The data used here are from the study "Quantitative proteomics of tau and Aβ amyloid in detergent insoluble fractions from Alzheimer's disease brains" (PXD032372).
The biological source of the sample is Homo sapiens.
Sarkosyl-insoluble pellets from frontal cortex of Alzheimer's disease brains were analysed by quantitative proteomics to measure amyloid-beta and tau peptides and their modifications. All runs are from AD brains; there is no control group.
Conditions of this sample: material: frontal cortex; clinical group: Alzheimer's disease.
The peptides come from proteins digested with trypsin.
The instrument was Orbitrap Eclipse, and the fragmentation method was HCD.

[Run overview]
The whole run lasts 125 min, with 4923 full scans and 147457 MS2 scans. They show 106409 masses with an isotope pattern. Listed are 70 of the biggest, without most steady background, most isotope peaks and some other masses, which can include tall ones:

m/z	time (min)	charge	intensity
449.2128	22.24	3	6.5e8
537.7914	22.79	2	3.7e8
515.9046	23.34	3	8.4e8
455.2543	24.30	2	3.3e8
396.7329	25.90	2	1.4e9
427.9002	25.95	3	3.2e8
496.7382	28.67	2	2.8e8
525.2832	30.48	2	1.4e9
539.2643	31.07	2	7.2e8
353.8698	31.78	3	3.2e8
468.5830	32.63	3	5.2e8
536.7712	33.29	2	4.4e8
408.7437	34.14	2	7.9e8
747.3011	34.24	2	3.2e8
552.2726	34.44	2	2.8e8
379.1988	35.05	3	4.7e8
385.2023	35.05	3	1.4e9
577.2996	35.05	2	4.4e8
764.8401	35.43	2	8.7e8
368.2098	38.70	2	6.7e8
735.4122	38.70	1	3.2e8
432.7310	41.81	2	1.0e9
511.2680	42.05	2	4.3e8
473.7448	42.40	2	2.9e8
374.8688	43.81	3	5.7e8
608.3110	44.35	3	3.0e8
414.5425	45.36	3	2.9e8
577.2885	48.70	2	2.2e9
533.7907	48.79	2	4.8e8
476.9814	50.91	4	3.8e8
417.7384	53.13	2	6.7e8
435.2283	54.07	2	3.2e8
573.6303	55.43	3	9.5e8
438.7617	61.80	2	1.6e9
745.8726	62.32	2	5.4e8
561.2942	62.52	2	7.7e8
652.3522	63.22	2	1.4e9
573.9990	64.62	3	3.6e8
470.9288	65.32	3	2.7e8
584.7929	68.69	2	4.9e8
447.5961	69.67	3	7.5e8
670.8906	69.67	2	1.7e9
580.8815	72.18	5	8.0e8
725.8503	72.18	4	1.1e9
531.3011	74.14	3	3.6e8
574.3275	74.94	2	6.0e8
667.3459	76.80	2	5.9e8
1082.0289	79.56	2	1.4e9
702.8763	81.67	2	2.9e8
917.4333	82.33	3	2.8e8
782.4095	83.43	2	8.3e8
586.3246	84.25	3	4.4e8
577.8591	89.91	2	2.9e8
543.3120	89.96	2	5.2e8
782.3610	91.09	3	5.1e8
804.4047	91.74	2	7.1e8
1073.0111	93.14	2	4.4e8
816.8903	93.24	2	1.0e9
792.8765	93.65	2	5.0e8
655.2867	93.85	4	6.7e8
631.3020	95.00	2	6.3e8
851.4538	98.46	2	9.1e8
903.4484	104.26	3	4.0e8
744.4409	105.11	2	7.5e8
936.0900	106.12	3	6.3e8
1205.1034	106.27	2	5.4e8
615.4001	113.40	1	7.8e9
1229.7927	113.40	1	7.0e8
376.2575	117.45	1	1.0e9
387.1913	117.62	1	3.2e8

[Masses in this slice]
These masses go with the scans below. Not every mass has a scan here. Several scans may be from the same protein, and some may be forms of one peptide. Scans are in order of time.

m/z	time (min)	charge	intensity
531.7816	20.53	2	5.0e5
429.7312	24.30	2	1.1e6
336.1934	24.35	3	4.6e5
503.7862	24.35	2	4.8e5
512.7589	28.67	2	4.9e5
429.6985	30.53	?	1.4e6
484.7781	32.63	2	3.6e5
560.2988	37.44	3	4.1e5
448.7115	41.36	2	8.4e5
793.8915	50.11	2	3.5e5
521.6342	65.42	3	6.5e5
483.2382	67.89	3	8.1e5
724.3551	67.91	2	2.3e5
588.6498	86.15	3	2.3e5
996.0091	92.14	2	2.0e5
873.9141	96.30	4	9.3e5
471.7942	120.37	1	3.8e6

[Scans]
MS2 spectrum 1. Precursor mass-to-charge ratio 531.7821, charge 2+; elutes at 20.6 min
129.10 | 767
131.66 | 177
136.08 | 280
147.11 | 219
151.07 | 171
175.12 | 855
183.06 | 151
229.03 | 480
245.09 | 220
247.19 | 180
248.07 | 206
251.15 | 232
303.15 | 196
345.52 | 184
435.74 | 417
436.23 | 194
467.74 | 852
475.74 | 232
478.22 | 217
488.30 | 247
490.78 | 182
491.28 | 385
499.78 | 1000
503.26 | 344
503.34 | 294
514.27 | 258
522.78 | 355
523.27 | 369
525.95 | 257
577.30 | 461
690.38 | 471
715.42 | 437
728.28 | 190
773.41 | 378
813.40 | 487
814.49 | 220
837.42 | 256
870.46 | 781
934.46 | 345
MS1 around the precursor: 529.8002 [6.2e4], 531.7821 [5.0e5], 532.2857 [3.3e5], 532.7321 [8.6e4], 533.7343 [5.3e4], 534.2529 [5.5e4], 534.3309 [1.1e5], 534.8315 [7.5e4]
Call: KPM[+15.9949]IVTSDR (99%)
Source protein: Rho GTPase-activating protein 39 (ARHGAP39, Q9C0H5)
Marked peaks:
129.10 | 767 ?
131.66 | 177 ?
136.08 | 280 ?
147.11 | 219 ?
151.07 | 171 ?
175.12 | 855 y1
183.06 | 151 ?
229.03 | 480 ?
245.09 | 220 ?
247.19 | 180 ?
248.07 | 206 ?
251.15 | 232 ?
303.15 | 196 ?
345.52 | 184 ?
435.74 | 417 y8-CH4SO++
436.23 | 194 ?
467.74 | 852 y8++
475.74 | 232 ?
478.22 | 217 y4
488.30 | 247 ?
490.78 | 182 ?
491.28 | 385 ?
499.78 | 1000 precursor-CH4SO++
503.26 | 344 ?
503.34 | 294 ?
514.27 | 258 ?
522.78 | 355 precursor-H2O++
523.27 | 369 precursor-NH3++
525.95 | 257 ?
577.30 | 461 y5
690.38 | 471 y6
715.42 | 437 ?
728.28 | 190 ?
773.41 | 378 b7
813.40 | 487 ?
814.49 | 220 ?
837.42 | 256 y7
870.46 | 781 y8-CH4SO
934.46 | 345 y8

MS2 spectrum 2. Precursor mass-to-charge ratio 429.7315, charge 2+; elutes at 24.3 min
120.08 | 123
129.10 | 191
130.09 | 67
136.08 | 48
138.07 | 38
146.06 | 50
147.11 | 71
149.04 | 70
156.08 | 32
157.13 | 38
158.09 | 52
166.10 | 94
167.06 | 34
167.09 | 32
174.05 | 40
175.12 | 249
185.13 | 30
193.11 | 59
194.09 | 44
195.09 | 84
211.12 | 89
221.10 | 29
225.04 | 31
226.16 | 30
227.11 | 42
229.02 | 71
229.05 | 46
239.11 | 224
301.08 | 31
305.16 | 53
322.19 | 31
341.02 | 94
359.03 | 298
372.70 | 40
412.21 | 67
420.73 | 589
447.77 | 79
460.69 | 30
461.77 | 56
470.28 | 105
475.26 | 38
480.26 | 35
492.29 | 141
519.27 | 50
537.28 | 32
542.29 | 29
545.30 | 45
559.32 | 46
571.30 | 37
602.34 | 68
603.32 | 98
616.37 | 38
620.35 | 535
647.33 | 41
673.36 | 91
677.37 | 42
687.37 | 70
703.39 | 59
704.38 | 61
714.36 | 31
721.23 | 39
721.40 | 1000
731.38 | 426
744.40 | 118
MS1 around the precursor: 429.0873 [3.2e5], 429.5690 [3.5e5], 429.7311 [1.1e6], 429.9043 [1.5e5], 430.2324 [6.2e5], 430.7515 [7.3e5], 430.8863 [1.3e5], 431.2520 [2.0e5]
Call: HTQGLFR (99%)
Source protein: Rho GTPase-activating protein 39 (ARHGAP39, Q9C0H5)
Marked peaks:
120.08 | 123 imm. F
129.10 | 191 ?
130.09 | 67 ?
136.08 | 48 ?
138.07 | 38 ?
146.06 | 50 ?
147.11 | 71 ?
149.04 | 70 ?
156.08 | 32 ?
157.13 | 38 ?
158.09 | 52 y1-NH3
166.10 | 94 ?
167.06 | 34 ?
167.09 | 32 ?
174.05 | 40 ?
175.12 | 249 y1
185.13 | 30 ?
193.11 | 59 ?
194.09 | 44 ?
195.09 | 84 ?
211.12 | 89 a2
221.10 | 29 b2-H2O
225.04 | 31 ?
226.16 | 30 ?
227.11 | 42 ?
229.02 | 71 ?
229.05 | 46 ?
239.11 | 224 b2
301.08 | 31 ?
305.16 | 53 y2-NH3
322.19 | 31 y2
341.02 | 94 ?
359.03 | 298 ?
372.70 | 40 ?
412.21 | 67 ?
420.73 | 589 precursor-H2O++
447.77 | 79 ?
460.69 | 30 ?
461.77 | 56 ?
470.28 | 105 ?
475.26 | 38 ?
480.26 | 35 ?
492.29 | 141 y4
519.27 | 50 b5-H2O
537.28 | 32 b5
542.29 | 29 ?
545.30 | 45 ?
559.32 | 46 ?
571.30 | 37 ?
602.34 | 68 ?
603.32 | 98 y5-NH3
616.37 | 38 ?
620.35 | 535 y5
647.33 | 41 ?
673.36 | 91 ?
677.37 | 42 ?
687.37 | 70 ?
703.39 | 59 y6-H2O
704.38 | 61 ?
714.36 | 31 ?
721.23 | 39 ?
721.40 | 1000 y6
731.38 | 426 ?
744.40 | 118 ?

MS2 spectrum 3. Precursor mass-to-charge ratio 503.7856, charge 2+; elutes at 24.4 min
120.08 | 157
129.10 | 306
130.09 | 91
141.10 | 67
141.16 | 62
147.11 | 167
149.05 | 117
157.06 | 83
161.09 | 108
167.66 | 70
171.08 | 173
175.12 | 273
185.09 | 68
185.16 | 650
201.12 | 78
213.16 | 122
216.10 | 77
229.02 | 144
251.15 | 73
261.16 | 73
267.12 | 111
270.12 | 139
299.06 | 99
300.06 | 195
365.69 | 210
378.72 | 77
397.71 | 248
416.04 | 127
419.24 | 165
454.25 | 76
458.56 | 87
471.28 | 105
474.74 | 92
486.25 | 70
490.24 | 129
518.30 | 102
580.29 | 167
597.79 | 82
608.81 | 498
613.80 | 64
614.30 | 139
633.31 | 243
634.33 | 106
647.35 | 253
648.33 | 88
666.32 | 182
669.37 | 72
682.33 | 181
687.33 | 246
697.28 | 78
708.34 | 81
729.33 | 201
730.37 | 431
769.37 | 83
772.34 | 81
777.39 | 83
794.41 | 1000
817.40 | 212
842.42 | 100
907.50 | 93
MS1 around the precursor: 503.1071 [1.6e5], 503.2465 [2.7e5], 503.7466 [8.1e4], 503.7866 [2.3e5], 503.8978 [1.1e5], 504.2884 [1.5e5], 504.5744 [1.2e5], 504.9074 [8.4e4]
Call: VIFENTRK (98%)
Source protein: Rho GTPase-activating protein 39 (ARHGAP39, Q9C0H5)
Marked peaks:
120.08 | 157 imm. F
129.10 | 306 y1-H2O
130.09 | 91 y1-NH3
141.10 | 67 ?
141.16 | 62 ?
147.11 | 167 y1
149.05 | 117 ?
157.06 | 83 ?
161.09 | 108 ?
167.66 | 70 ?
171.08 | 173 ?
175.12 | 273 ?
185.09 | 68 ?
185.16 | 650 a2
201.12 | 78 ?
213.16 | 122 b2
216.10 | 77 ?
229.02 | 144 ?
251.15 | 73 ?
261.16 | 73 ?
267.12 | 111 ?
270.12 | 139 ?
299.06 | 99 ?
300.06 | 195 ?
365.69 | 210 ?
378.72 | 77 ?
397.71 | 248 y6++
416.04 | 127 ?
419.24 | 165 ?
454.25 | 76 y7++
458.56 | 87 ?
471.28 | 105 ?
474.74 | 92 ?
486.25 | 70 ?
490.24 | 129 ?
518.30 | 102 y4
580.29 | 167 ?
597.79 | 82 ?
608.81 | 498 ?
613.80 | 64 ?
614.30 | 139 ?
633.31 | 243 ?
634.33 | 106 ?
647.35 | 253 y5
648.33 | 88 ?
666.32 | 182 ?
669.37 | 72 ?
682.33 | 181 ?
687.33 | 246 b6-NH3
697.28 | 78 ?
708.34 | 81 ?
729.33 | 201 ?
730.37 | 431 ?
769.37 | 83 ?
772.34 | 81 ?
777.39 | 83 y6-NH3
794.41 | 1000 y6
817.40 | 212 ?
842.42 | 100 ?
907.50 | 93 y7

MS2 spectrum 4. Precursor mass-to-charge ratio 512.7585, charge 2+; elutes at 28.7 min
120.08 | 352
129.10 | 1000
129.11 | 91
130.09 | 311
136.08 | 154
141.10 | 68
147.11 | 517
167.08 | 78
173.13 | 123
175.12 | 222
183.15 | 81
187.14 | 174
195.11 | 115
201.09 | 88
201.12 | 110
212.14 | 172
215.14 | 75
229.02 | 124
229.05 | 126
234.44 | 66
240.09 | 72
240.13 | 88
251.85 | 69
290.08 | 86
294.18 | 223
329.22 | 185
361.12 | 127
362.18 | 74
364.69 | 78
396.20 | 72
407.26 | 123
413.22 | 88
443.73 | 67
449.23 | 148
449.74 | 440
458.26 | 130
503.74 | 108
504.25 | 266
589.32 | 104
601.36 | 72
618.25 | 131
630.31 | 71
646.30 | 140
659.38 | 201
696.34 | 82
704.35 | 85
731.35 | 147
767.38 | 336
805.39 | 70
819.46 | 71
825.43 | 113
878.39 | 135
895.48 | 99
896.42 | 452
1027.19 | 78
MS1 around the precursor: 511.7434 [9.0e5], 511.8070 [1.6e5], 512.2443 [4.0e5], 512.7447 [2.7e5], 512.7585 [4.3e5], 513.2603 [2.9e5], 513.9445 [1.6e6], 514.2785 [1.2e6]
Call: KEAC[+57.0215]ELFK (99%)
Source protein: Rho GTPase-activating protein 39 (ARHGAP39, Q9C0H5)
Marked peaks:
120.08 | 352 imm. F
129.10 | 1000 y1-H2O
129.11 | 91 ?
130.09 | 311 y1-NH3
136.08 | 154 ?
141.10 | 68 ?
147.11 | 517 y1
167.08 | 78 ?
173.13 | 123 ?
175.12 | 222 ?
183.15 | 81 ?
187.14 | 174 ?
195.11 | 115 ?
201.09 | 88 ?
201.12 | 110 ?
212.14 | 172 ?
215.14 | 75 ?
229.02 | 124 ?
229.05 | 126 ?
234.44 | 66 ?
240.09 | 72 ?
240.13 | 88 b2-H2O
251.85 | 69 ?
290.08 | 86 ?
294.18 | 223 y2
329.22 | 185 ?
361.12 | 127 EAC[+57.0215] internal
362.18 | 74 ?
364.69 | 78 ?
396.20 | 72 ?
407.26 | 123 y3
413.22 | 88 ?
443.73 | 67 ?
449.23 | 148 ?
449.74 | 440 ?
458.26 | 130 ?
503.74 | 108 ?
504.25 | 266 precursor-NH3++
589.32 | 104 ?
601.36 | 72 ?
618.25 | 131 b5
630.31 | 71 ?
646.30 | 140 ?
659.38 | 201 ?
696.34 | 82 y5
704.35 | 85 ?
731.35 | 147 b6
767.38 | 336 y6
805.39 | 70 ?
819.46 | 71 ?
825.43 | 113 ?
878.39 | 135 ?
895.48 | 99 ?
896.42 | 452 y7
1027.19 | 78 ?

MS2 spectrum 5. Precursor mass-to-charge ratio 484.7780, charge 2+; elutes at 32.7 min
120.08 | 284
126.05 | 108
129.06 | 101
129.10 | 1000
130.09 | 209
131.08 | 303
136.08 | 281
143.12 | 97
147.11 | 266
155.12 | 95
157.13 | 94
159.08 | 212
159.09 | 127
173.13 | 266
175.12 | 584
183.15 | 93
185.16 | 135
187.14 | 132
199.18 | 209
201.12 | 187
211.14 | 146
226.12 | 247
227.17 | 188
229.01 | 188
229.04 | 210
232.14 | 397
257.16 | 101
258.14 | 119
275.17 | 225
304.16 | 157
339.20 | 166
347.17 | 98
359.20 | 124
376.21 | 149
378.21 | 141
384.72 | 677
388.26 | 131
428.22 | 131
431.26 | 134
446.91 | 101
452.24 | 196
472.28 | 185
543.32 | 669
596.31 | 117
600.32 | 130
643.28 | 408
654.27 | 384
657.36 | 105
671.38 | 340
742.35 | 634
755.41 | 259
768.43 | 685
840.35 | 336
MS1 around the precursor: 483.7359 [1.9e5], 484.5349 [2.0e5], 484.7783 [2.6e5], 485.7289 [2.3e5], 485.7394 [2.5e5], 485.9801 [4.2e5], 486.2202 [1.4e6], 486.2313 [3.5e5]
Call: VTPQAISPR (95%)
Source protein: Rho GTPase-activating protein 33 (ARHGAP33, O14559)
Marked peaks:
120.08 | 284 ?
126.05 | 108 ?
129.06 | 101 ?
129.10 | 1000 ?
130.09 | 209 ?
131.08 | 303 ?
136.08 | 281 ?
143.12 | 97 ?
147.11 | 266 ?
155.12 | 95 ?
157.13 | 94 ?
159.08 | 212 ?
159.09 | 127 ?
173.13 | 266 a2
175.12 | 584 y1
183.15 | 93 ?
185.16 | 135 ?
187.14 | 132 ?
199.18 | 209 ?
201.12 | 187 b2
211.14 | 146 ?
226.12 | 247 ?
227.17 | 188 ?
229.01 | 188 ?
229.04 | 210 ?
232.14 | 397 ?
257.16 | 101 ?
258.14 | 119 ?
275.17 | 225 ?
304.16 | 157 ?
339.20 | 166 ?
347.17 | 98 ?
359.20 | 124 y3
376.21 | 149 y7-NH3++
378.21 | 141 ?
384.72 | 677 y7++
388.26 | 131 ?
428.22 | 131 ?
431.26 | 134 ?
446.91 | 101 ?
452.24 | 196 ?
472.28 | 185 y4
543.32 | 669 y5
596.31 | 117 ?
600.32 | 130 ?
643.28 | 408 ?
654.27 | 384 ?
657.36 | 105 ?
671.38 | 340 y6
742.35 | 634 ?
755.41 | 259 ?
768.43 | 685 y7
840.35 | 336 ?

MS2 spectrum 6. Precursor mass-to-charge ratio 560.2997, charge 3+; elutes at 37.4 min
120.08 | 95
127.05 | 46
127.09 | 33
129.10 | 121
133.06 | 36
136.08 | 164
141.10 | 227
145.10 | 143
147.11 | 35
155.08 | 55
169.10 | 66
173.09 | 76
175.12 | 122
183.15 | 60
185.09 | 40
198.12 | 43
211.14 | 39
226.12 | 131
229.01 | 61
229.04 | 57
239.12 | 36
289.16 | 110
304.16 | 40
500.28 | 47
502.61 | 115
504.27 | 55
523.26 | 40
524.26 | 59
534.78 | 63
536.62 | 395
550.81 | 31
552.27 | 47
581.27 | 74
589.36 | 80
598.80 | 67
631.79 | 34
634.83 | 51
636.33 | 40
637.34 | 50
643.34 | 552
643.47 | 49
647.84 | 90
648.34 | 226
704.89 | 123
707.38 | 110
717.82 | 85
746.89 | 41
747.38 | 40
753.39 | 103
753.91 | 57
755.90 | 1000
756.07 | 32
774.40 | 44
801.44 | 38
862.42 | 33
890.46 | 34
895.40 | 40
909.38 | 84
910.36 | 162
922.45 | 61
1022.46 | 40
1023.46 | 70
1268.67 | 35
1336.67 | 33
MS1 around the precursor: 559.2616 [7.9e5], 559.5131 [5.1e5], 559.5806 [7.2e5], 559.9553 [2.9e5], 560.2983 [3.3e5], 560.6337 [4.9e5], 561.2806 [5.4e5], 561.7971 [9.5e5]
Call: APPQPSGSRPDTVTLR (90%)
Source protein: Rho GTPase-activating protein 33 (ARHGAP33, O14559)
Marked peaks:
120.08 | 95 ?
127.05 | 46 ?
127.09 | 33 ?
129.10 | 121 ?
133.06 | 36 ?
136.08 | 164 ?
141.10 | 227 a2
145.10 | 143 ?
147.11 | 35 ?
155.08 | 55 ?
169.10 | 66 b2
173.09 | 76 ?
175.12 | 122 y1
183.15 | 60 ?
185.09 | 40 ?
198.12 | 43 ?
211.14 | 39 ?
226.12 | 131 ?
229.01 | 61 ?
229.04 | 57 ?
239.12 | 36 ?
289.16 | 110 ?
304.16 | 40 ?
500.28 | 47 ?
502.61 | 115 ?
504.27 | 55 y14+++
523.26 | 40 ?
524.26 | 59 ?
534.78 | 63 ?
536.62 | 395 y15+++
550.81 | 31 ?
552.27 | 47 ?
581.27 | 74 ?
589.36 | 80 y5
598.80 | 67 ?
631.79 | 34 ?
634.83 | 51 y12-NH3++
636.33 | 40 ?
637.34 | 50 ?
643.34 | 552 y12++
643.47 | 49 ?
647.84 | 90 ?
648.34 | 226 ?
704.89 | 123 ?
707.38 | 110 y13++
717.82 | 85 ?
746.89 | 41 y14-H2O++
747.38 | 40 y14-NH3++
753.39 | 103 ?
753.91 | 57 ?
755.90 | 1000 y14++
756.07 | 32 ?
774.40 | 44 ?
801.44 | 38 y7
862.42 | 33 ?
890.46 | 34 ?
895.40 | 40 ?
909.38 | 84 ?
910.36 | 162 ?
922.45 | 61 ?
1022.46 | 40 ?
1023.46 | 70 ?
1268.67 | 35 y12-NH3
1336.67 | 33 ?

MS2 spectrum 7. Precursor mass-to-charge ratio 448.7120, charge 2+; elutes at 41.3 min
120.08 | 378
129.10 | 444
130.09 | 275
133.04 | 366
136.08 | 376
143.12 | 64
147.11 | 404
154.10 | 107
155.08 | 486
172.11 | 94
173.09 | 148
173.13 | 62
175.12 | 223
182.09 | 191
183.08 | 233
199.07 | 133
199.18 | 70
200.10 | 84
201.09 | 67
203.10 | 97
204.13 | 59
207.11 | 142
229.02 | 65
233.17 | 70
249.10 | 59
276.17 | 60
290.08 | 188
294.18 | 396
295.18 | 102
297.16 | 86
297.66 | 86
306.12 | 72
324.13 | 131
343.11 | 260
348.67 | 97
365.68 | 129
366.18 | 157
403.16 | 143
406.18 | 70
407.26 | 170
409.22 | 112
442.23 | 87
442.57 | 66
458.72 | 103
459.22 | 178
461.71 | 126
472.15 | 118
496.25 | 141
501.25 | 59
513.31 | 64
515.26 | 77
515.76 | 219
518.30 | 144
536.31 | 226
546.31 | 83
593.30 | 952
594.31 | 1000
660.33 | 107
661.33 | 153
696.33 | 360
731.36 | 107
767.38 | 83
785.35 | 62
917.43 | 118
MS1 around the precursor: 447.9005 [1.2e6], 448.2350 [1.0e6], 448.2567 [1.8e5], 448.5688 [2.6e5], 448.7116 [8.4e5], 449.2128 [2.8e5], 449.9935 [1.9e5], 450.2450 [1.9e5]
Compared with scan 4, the neutral mass is about 128.09 Da lighter. Shared peaks include scan 4's y1, y2, y3 and y5.
Call: EAC[+57.0215]ELFK (99%)
Source protein: Rho GTPase-activating protein 39 (ARHGAP39, Q9C0H5)
Marked peaks:
120.08 | 378 imm. F
129.10 | 444 y1-H2O
130.09 | 275 y1-NH3
133.04 | 366 imm. C(cam)
136.08 | 376 ?
143.12 | 64 ?
147.11 | 404 y1
154.10 | 107 ?
155.08 | 486 ?
172.11 | 94 ?
173.09 | 148 a2
173.13 | 62 ?
175.12 | 223 ?
182.09 | 191 ?
183.08 | 233 b2-H2O
199.07 | 133 ?
199.18 | 70 ?
200.10 | 84 ?
201.09 | 67 b2
203.10 | 97 ?
204.13 | 59 ?
207.11 | 142 ?
229.02 | 65 ?
233.17 | 70 ?
249.10 | 59 ?
276.17 | 60 y2-H2O
290.08 | 188 ?
294.18 | 396 y2
295.18 | 102 ?
297.16 | 86 ?
297.66 | 86 ?
306.12 | 72 ?
324.13 | 131 ?
343.11 | 260 b3-H2O
348.67 | 97 y5++
365.68 | 129 ?
366.18 | 157 ?
403.16 | 143 C[+57.0215]EL internal
406.18 | 70 ?
407.26 | 170 y3
409.22 | 112 ?
442.23 | 87 ?
442.57 | 66 ?
458.72 | 103 ?
459.22 | 178 ?
461.71 | 126 ?
472.15 | 118 b4-H2O
496.25 | 141 ?
501.25 | 59 ?
513.31 | 64 ?
515.26 | 77 ?
515.76 | 219 ?
518.30 | 144 y4-H2O
536.31 | 226 y4
546.31 | 83 ?
593.30 | 952 ?
594.31 | 1000 ?
660.33 | 107 ?
661.33 | 153 ?
696.33 | 360 y5
731.36 | 107 ?
767.38 | 83 ?
785.35 | 62 ?
917.43 | 118 ?

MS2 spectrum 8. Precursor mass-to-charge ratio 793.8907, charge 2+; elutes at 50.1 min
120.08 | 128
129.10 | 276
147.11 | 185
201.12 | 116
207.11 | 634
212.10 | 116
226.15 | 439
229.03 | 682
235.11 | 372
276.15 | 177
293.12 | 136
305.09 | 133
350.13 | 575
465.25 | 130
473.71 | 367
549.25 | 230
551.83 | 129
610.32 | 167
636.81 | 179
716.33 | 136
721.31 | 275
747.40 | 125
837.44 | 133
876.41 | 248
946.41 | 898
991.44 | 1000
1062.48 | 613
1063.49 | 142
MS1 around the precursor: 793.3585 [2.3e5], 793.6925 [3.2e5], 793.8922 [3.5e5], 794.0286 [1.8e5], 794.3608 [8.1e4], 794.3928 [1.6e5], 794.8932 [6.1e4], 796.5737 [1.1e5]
Call: unidentified

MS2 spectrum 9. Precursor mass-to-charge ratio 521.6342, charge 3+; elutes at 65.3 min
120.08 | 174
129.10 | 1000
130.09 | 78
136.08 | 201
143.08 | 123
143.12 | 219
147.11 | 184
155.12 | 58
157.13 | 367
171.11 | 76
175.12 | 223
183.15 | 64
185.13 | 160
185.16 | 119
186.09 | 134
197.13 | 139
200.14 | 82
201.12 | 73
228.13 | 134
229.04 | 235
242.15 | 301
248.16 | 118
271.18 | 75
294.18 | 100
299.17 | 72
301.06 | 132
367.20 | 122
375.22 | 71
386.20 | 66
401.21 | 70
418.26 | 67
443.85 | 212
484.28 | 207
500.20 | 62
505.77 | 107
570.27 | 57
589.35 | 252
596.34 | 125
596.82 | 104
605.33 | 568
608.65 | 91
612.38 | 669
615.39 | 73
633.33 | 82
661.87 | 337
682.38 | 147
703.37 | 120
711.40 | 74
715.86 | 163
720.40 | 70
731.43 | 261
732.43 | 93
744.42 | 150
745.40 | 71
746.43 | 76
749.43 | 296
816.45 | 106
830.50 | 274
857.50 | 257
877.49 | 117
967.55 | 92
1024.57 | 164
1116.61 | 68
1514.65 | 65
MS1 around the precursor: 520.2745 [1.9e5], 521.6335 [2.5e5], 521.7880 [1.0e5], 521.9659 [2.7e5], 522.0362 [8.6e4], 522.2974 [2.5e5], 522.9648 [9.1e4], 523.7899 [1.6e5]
Call: AKADPLHVALEVATK (99%)
Source protein: Rho GTPase-activating protein 39 (ARHGAP39, Q9C0H5)
Marked peaks:
120.08 | 174 ?
129.10 | 1000 y1-H2O
130.09 | 78 y1-NH3
136.08 | 201 ?
143.08 | 123 ?
143.12 | 219 ?
147.11 | 184 y1
155.12 | 58 ?
157.13 | 367 ?
171.11 | 76 ?
175.12 | 223 ?
183.15 | 64 ?
185.13 | 160 ?
185.16 | 119 ?
186.09 | 134 ?
197.13 | 139 ?
200.14 | 82 b2
201.12 | 73 y4-NH3++
228.13 | 134 ?
229.04 | 235 ?
242.15 | 301 ?
248.16 | 118 y2
271.18 | 75 b3
294.18 | 100 ?
299.17 | 72 ?
301.06 | 132 ?
367.20 | 122 b7++
375.22 | 71 ?
386.20 | 66 b4
401.21 | 70 ?
418.26 | 67 y4
443.85 | 212 ?
484.28 | 207 y9++
500.20 | 62 ?
505.77 | 107 ?
570.27 | 57 ?
589.35 | 252 y11++
596.34 | 125 b6
596.82 | 104 ?
605.33 | 568 ?
608.65 | 91 ?
612.38 | 669 ?
615.39 | 73 ?
633.33 | 82 ?
661.87 | 337 ?
682.38 | 147 y13++
703.37 | 120 ?
711.40 | 74 ?
715.86 | 163 ?
720.40 | 70 ?
731.43 | 261 y7
732.43 | 93 ?
744.42 | 150 ?
745.40 | 71 ?
746.43 | 76 y14++
749.43 | 296 ?
816.45 | 106 ?
830.50 | 274 y8
857.50 | 257 ?
877.49 | 117 ?
967.55 | 92 y9
1024.57 | 164 ?
1116.61 | 68 ?
1514.65 | 65 ?

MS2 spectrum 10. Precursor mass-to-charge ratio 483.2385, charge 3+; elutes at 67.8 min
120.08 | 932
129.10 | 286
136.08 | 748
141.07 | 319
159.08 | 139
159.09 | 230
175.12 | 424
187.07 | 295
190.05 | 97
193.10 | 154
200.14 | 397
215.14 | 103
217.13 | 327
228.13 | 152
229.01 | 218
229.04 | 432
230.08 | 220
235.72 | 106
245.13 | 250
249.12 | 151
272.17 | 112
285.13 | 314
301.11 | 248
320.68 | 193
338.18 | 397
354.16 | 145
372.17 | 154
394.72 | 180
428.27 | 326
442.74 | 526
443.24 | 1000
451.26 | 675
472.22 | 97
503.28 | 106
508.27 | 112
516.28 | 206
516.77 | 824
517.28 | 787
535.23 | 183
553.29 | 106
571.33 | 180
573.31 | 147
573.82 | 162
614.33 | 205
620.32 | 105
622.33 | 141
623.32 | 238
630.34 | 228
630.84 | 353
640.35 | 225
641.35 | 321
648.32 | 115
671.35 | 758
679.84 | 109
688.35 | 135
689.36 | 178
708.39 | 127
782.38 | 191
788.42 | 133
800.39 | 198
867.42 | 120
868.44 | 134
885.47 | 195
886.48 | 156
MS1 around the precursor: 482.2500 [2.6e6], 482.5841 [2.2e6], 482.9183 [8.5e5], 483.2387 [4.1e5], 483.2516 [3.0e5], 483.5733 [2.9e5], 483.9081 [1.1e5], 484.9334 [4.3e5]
Call: FHSYLEGYIYR (99%)
Source protein: Rho GTPase-activating protein 39 (ARHGAP39, Q9C0H5)
Marked peaks:
120.08 | 932 imm. F
129.10 | 286 ?
136.08 | 748 imm. Y
141.07 | 319 ?
159.08 | 139 ?
159.09 | 230 ?
175.12 | 424 y1
187.07 | 295 ?
190.05 | 97 ?
193.10 | 154 ?
200.14 | 397 ?
215.14 | 103 ?
217.13 | 327 ?
228.13 | 152 ?
229.01 | 218 ?
229.04 | 432 ?
230.08 | 220 ?
235.72 | 106 ?
245.13 | 250 ?
249.12 | 151 ?
272.17 | 112 ?
285.13 | 314 b2
301.11 | 248 ?
320.68 | 193 ?
338.18 | 397 y2
354.16 | 145 b3-H2O
372.17 | 154 b3
394.72 | 180 ?
428.27 | 326 ?
442.74 | 526 ?
443.24 | 1000 ?
451.26 | 675 y3
472.22 | 97 ?
503.28 | 106 ?
508.27 | 112 ?
516.28 | 206 ?
516.77 | 824 ?
517.28 | 787 ?
535.23 | 183 b4
553.29 | 106 ?
571.33 | 180 ?
573.31 | 147 ?
573.82 | 162 ?
614.33 | 205 y4
620.32 | 105 ?
622.33 | 141 ?
623.32 | 238 ?
630.34 | 228 ?
630.84 | 353 ?
640.35 | 225 ?
641.35 | 321 ?
648.32 | 115 ?
671.35 | 758 y5
679.84 | 109 ?
688.35 | 135 ?
689.36 | 178 ?
708.39 | 127 ?
782.38 | 191 y6-H2O
788.42 | 133 ?
800.39 | 198 y6
867.42 | 120 ?
868.44 | 134 ?
885.47 | 195 ?
886.48 | 156 ?

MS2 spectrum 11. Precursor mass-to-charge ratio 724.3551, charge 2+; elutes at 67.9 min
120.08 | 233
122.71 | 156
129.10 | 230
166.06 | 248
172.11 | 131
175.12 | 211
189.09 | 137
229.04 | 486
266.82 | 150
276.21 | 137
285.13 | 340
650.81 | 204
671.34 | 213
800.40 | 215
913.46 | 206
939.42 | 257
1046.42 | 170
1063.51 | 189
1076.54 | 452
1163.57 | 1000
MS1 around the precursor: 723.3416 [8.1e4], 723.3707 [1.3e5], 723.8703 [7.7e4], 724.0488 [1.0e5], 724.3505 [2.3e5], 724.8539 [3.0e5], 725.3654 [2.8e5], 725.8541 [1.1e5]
Same neutral mass as scan 10, in a different charge state and at about the same time. Recurring here: scan 10's b2, y1, y5 and y6.
Call: FHSYLEGYIYR (99%)
Source protein: Rho GTPase-activating protein 39 (ARHGAP39, Q9C0H5)
Marked peaks:
120.08 | 233 imm. F
122.71 | 156 ?
129.10 | 230 ?
166.06 | 248 ?
172.11 | 131 ?
175.12 | 211 y1
189.09 | 137 ?
229.04 | 486 ?
266.82 | 150 ?
276.21 | 137 ?
285.13 | 340 b2
650.81 | 204 y10++
671.34 | 213 y5
800.40 | 215 y6
913.46 | 206 y7
939.42 | 257 ?
1046.42 | 170 ?
1063.51 | 189 ?
1076.54 | 452 y8
1163.57 | 1000 y9

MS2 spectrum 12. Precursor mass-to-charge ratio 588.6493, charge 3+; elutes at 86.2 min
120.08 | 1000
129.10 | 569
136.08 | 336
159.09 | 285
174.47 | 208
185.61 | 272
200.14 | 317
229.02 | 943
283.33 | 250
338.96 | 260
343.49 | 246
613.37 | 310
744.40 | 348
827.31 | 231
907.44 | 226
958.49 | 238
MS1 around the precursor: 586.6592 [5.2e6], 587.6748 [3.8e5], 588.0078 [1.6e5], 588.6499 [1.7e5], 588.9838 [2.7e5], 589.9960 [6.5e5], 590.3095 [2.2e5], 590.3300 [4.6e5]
Call: KVSIANMLAWSSESIK (60%)
Source protein: Rho GTPase-activating protein 39 (ARHGAP39, Q9C0H5), if the peptide is right
Marked peaks:
120.08 | 1000 ?
129.10 | 569 y1-H2O
136.08 | 336 ?
159.09 | 285 imm. W
174.47 | 208 ?
185.61 | 272 ?
200.14 | 317 ?
229.02 | 943 ?
283.33 | 250 ?
338.96 | 260 ?
343.49 | 246 ?
613.37 | 310 b6
744.40 | 348 b7
827.31 | 231 ?
907.44 | 226 y8
958.49 | 238 ?

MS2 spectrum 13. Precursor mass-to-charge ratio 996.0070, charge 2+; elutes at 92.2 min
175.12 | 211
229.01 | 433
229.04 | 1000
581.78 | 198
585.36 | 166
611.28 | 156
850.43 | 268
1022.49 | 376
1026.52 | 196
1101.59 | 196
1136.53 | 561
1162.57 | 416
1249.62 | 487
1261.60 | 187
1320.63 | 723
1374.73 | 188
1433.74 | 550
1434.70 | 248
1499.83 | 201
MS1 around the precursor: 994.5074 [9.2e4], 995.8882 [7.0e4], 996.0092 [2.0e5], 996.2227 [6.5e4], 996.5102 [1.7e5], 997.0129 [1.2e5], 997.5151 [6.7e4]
Call: LSEEVLALNGDQTEGIFR (90%)
Source protein: Rho GTPase-activating protein 39 (ARHGAP39, Q9C0H5)
Marked peaks:
175.12 | 211 y1
229.01 | 433 ?
229.04 | 1000 ?
581.78 | 198 ?
585.36 | 166 ?
611.28 | 156 ?
850.43 | 268 y7
1022.49 | 376 y9
1026.52 | 196 ?
1101.59 | 196 ?
1136.53 | 561 y10
1162.57 | 416 ?
1249.62 | 487 y11
1261.60 | 187 ?
1320.63 | 723 y12
1374.73 | 188 ?
1433.74 | 550 y13
1434.70 | 248 ?
1499.83 | 201 ?

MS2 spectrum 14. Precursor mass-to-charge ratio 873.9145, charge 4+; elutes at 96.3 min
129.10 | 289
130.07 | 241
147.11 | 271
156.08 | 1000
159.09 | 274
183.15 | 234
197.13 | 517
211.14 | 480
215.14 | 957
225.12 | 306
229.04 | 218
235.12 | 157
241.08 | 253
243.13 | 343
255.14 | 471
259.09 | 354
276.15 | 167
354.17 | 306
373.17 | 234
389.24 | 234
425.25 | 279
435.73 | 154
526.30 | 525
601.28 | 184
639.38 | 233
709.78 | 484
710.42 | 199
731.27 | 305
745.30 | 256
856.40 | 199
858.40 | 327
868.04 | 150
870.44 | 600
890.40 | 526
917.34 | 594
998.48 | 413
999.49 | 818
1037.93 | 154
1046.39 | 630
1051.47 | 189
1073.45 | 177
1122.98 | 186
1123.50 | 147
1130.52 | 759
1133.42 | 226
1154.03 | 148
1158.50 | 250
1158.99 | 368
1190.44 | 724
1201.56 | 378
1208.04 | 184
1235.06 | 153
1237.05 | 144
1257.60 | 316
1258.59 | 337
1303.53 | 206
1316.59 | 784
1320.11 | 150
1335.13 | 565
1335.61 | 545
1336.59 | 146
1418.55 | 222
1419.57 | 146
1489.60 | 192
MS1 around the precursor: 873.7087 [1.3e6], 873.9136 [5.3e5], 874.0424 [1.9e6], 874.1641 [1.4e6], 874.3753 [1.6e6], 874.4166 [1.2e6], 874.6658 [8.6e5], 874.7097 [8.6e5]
Call: IFLQDIKKPDC[+57.0215]DDWESGLNAM[+15.9949]EC[+57.0215]ALHLEK via the M+1 peak (90%)
Source protein: Ferritin heavy chain (FTH1, P02794)
Marked peaks:
129.10 | 289 y1-H2O
130.07 | 241 ?
147.11 | 271 y1
156.08 | 1000 ?
159.09 | 274 imm. W
183.15 | 234 ?
197.13 | 517 ?
211.14 | 480 ?
215.14 | 957 ?
225.12 | 306 ?
229.04 | 218 ?
235.12 | 157 ?
241.08 | 253 ?
243.13 | 343 ?
255.14 | 471 ?
259.09 | 354 ?
276.15 | 167 y2
354.17 | 306 ?
373.17 | 234 ?
389.24 | 234 y3
425.25 | 279 ?
435.73 | 154 y7++
526.30 | 525 y4
601.28 | 184 ?
639.38 | 233 y5
709.78 | 484 ?
710.42 | 199 y6
731.27 | 305 ?
745.30 | 256 ?
856.40 | 199 ?
858.40 | 327 ?
868.04 | 150 ?
870.44 | 600 y7
890.40 | 526 ?
917.34 | 594 ?
998.48 | 413 ?
999.49 | 818 y8
1037.93 | 154 ?
1046.39 | 630 ?
1051.47 | 189 ?
1073.45 | 177 ?
1122.98 | 186 ?
1123.50 | 147 ?
1130.52 | 759 ?
1133.42 | 226 ?
1154.03 | 148 ?
1158.50 | 250 ?
1158.99 | 368 ?
1190.44 | 724 ?
1201.56 | 378 ?
1208.04 | 184 ?
1235.06 | 153 ?
1237.05 | 144 ?
1257.60 | 316 ?
1258.59 | 337 ?
1303.53 | 206 ?
1316.59 | 784 ?
1320.11 | 150 ?
1335.13 | 565 ?
1335.61 | 545 ?
1336.59 | 146 ?
1418.55 | 222 ?
1419.57 | 146 ?
1489.60 | 192 ?

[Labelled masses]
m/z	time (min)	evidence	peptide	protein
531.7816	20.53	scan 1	KPM[+15.9949]IVTSDR	ARHGAP39
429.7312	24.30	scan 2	HTQGLFR	ARHGAP39
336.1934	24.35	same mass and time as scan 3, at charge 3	VIFENTRK	ARHGAP39
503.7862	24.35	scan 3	VIFENTRK	ARHGAP39
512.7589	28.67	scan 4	KEAC[+57.0215]ELFK	ARHGAP39
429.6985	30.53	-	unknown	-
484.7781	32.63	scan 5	VTPQAISPR	ARHGAP33
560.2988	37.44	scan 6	APPQPSGSRPDTVTLR	ARHGAP33
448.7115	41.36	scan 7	EAC[+57.0215]ELFK	ARHGAP39
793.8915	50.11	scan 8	unknown	-
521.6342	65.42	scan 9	AKADPLHVALEVATK	ARHGAP39
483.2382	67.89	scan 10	FHSYLEGYIYR	ARHGAP39
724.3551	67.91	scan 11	FHSYLEGYIYR	ARHGAP39
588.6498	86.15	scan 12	KVSIANMLAWSSESIK (uncertain)	ARHGAP39, if the peptide is right
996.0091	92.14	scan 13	LSEEVLALNGDQTEGIFR	ARHGAP39
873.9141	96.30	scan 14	IFLQDIKKPDC[+57.0215]DDWESGLNAM[+15.9949]EC[+57.0215]ALHLEK via the M+1 peak	FTH1
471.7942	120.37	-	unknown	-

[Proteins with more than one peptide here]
- Scans 1, 2, 3, 4, 7, 9, 10, 11 and 13: 8 peptides of Rho GTPase-activating protein 39 (ARHGAP39, Q9C0H5). These scans cover residues 705-711, 729-737, 741-748, 759-773, 821-831, 915-932 and 1055-1062 of its 1083 residues. Scan 12 may belong here too.
- Scans 5 and 6: 2 peptides of Rho GTPase-activating protein 33 (ARHGAP33, O14559). These scans cover residues 617-632 and 774-782 of its 1287 residues.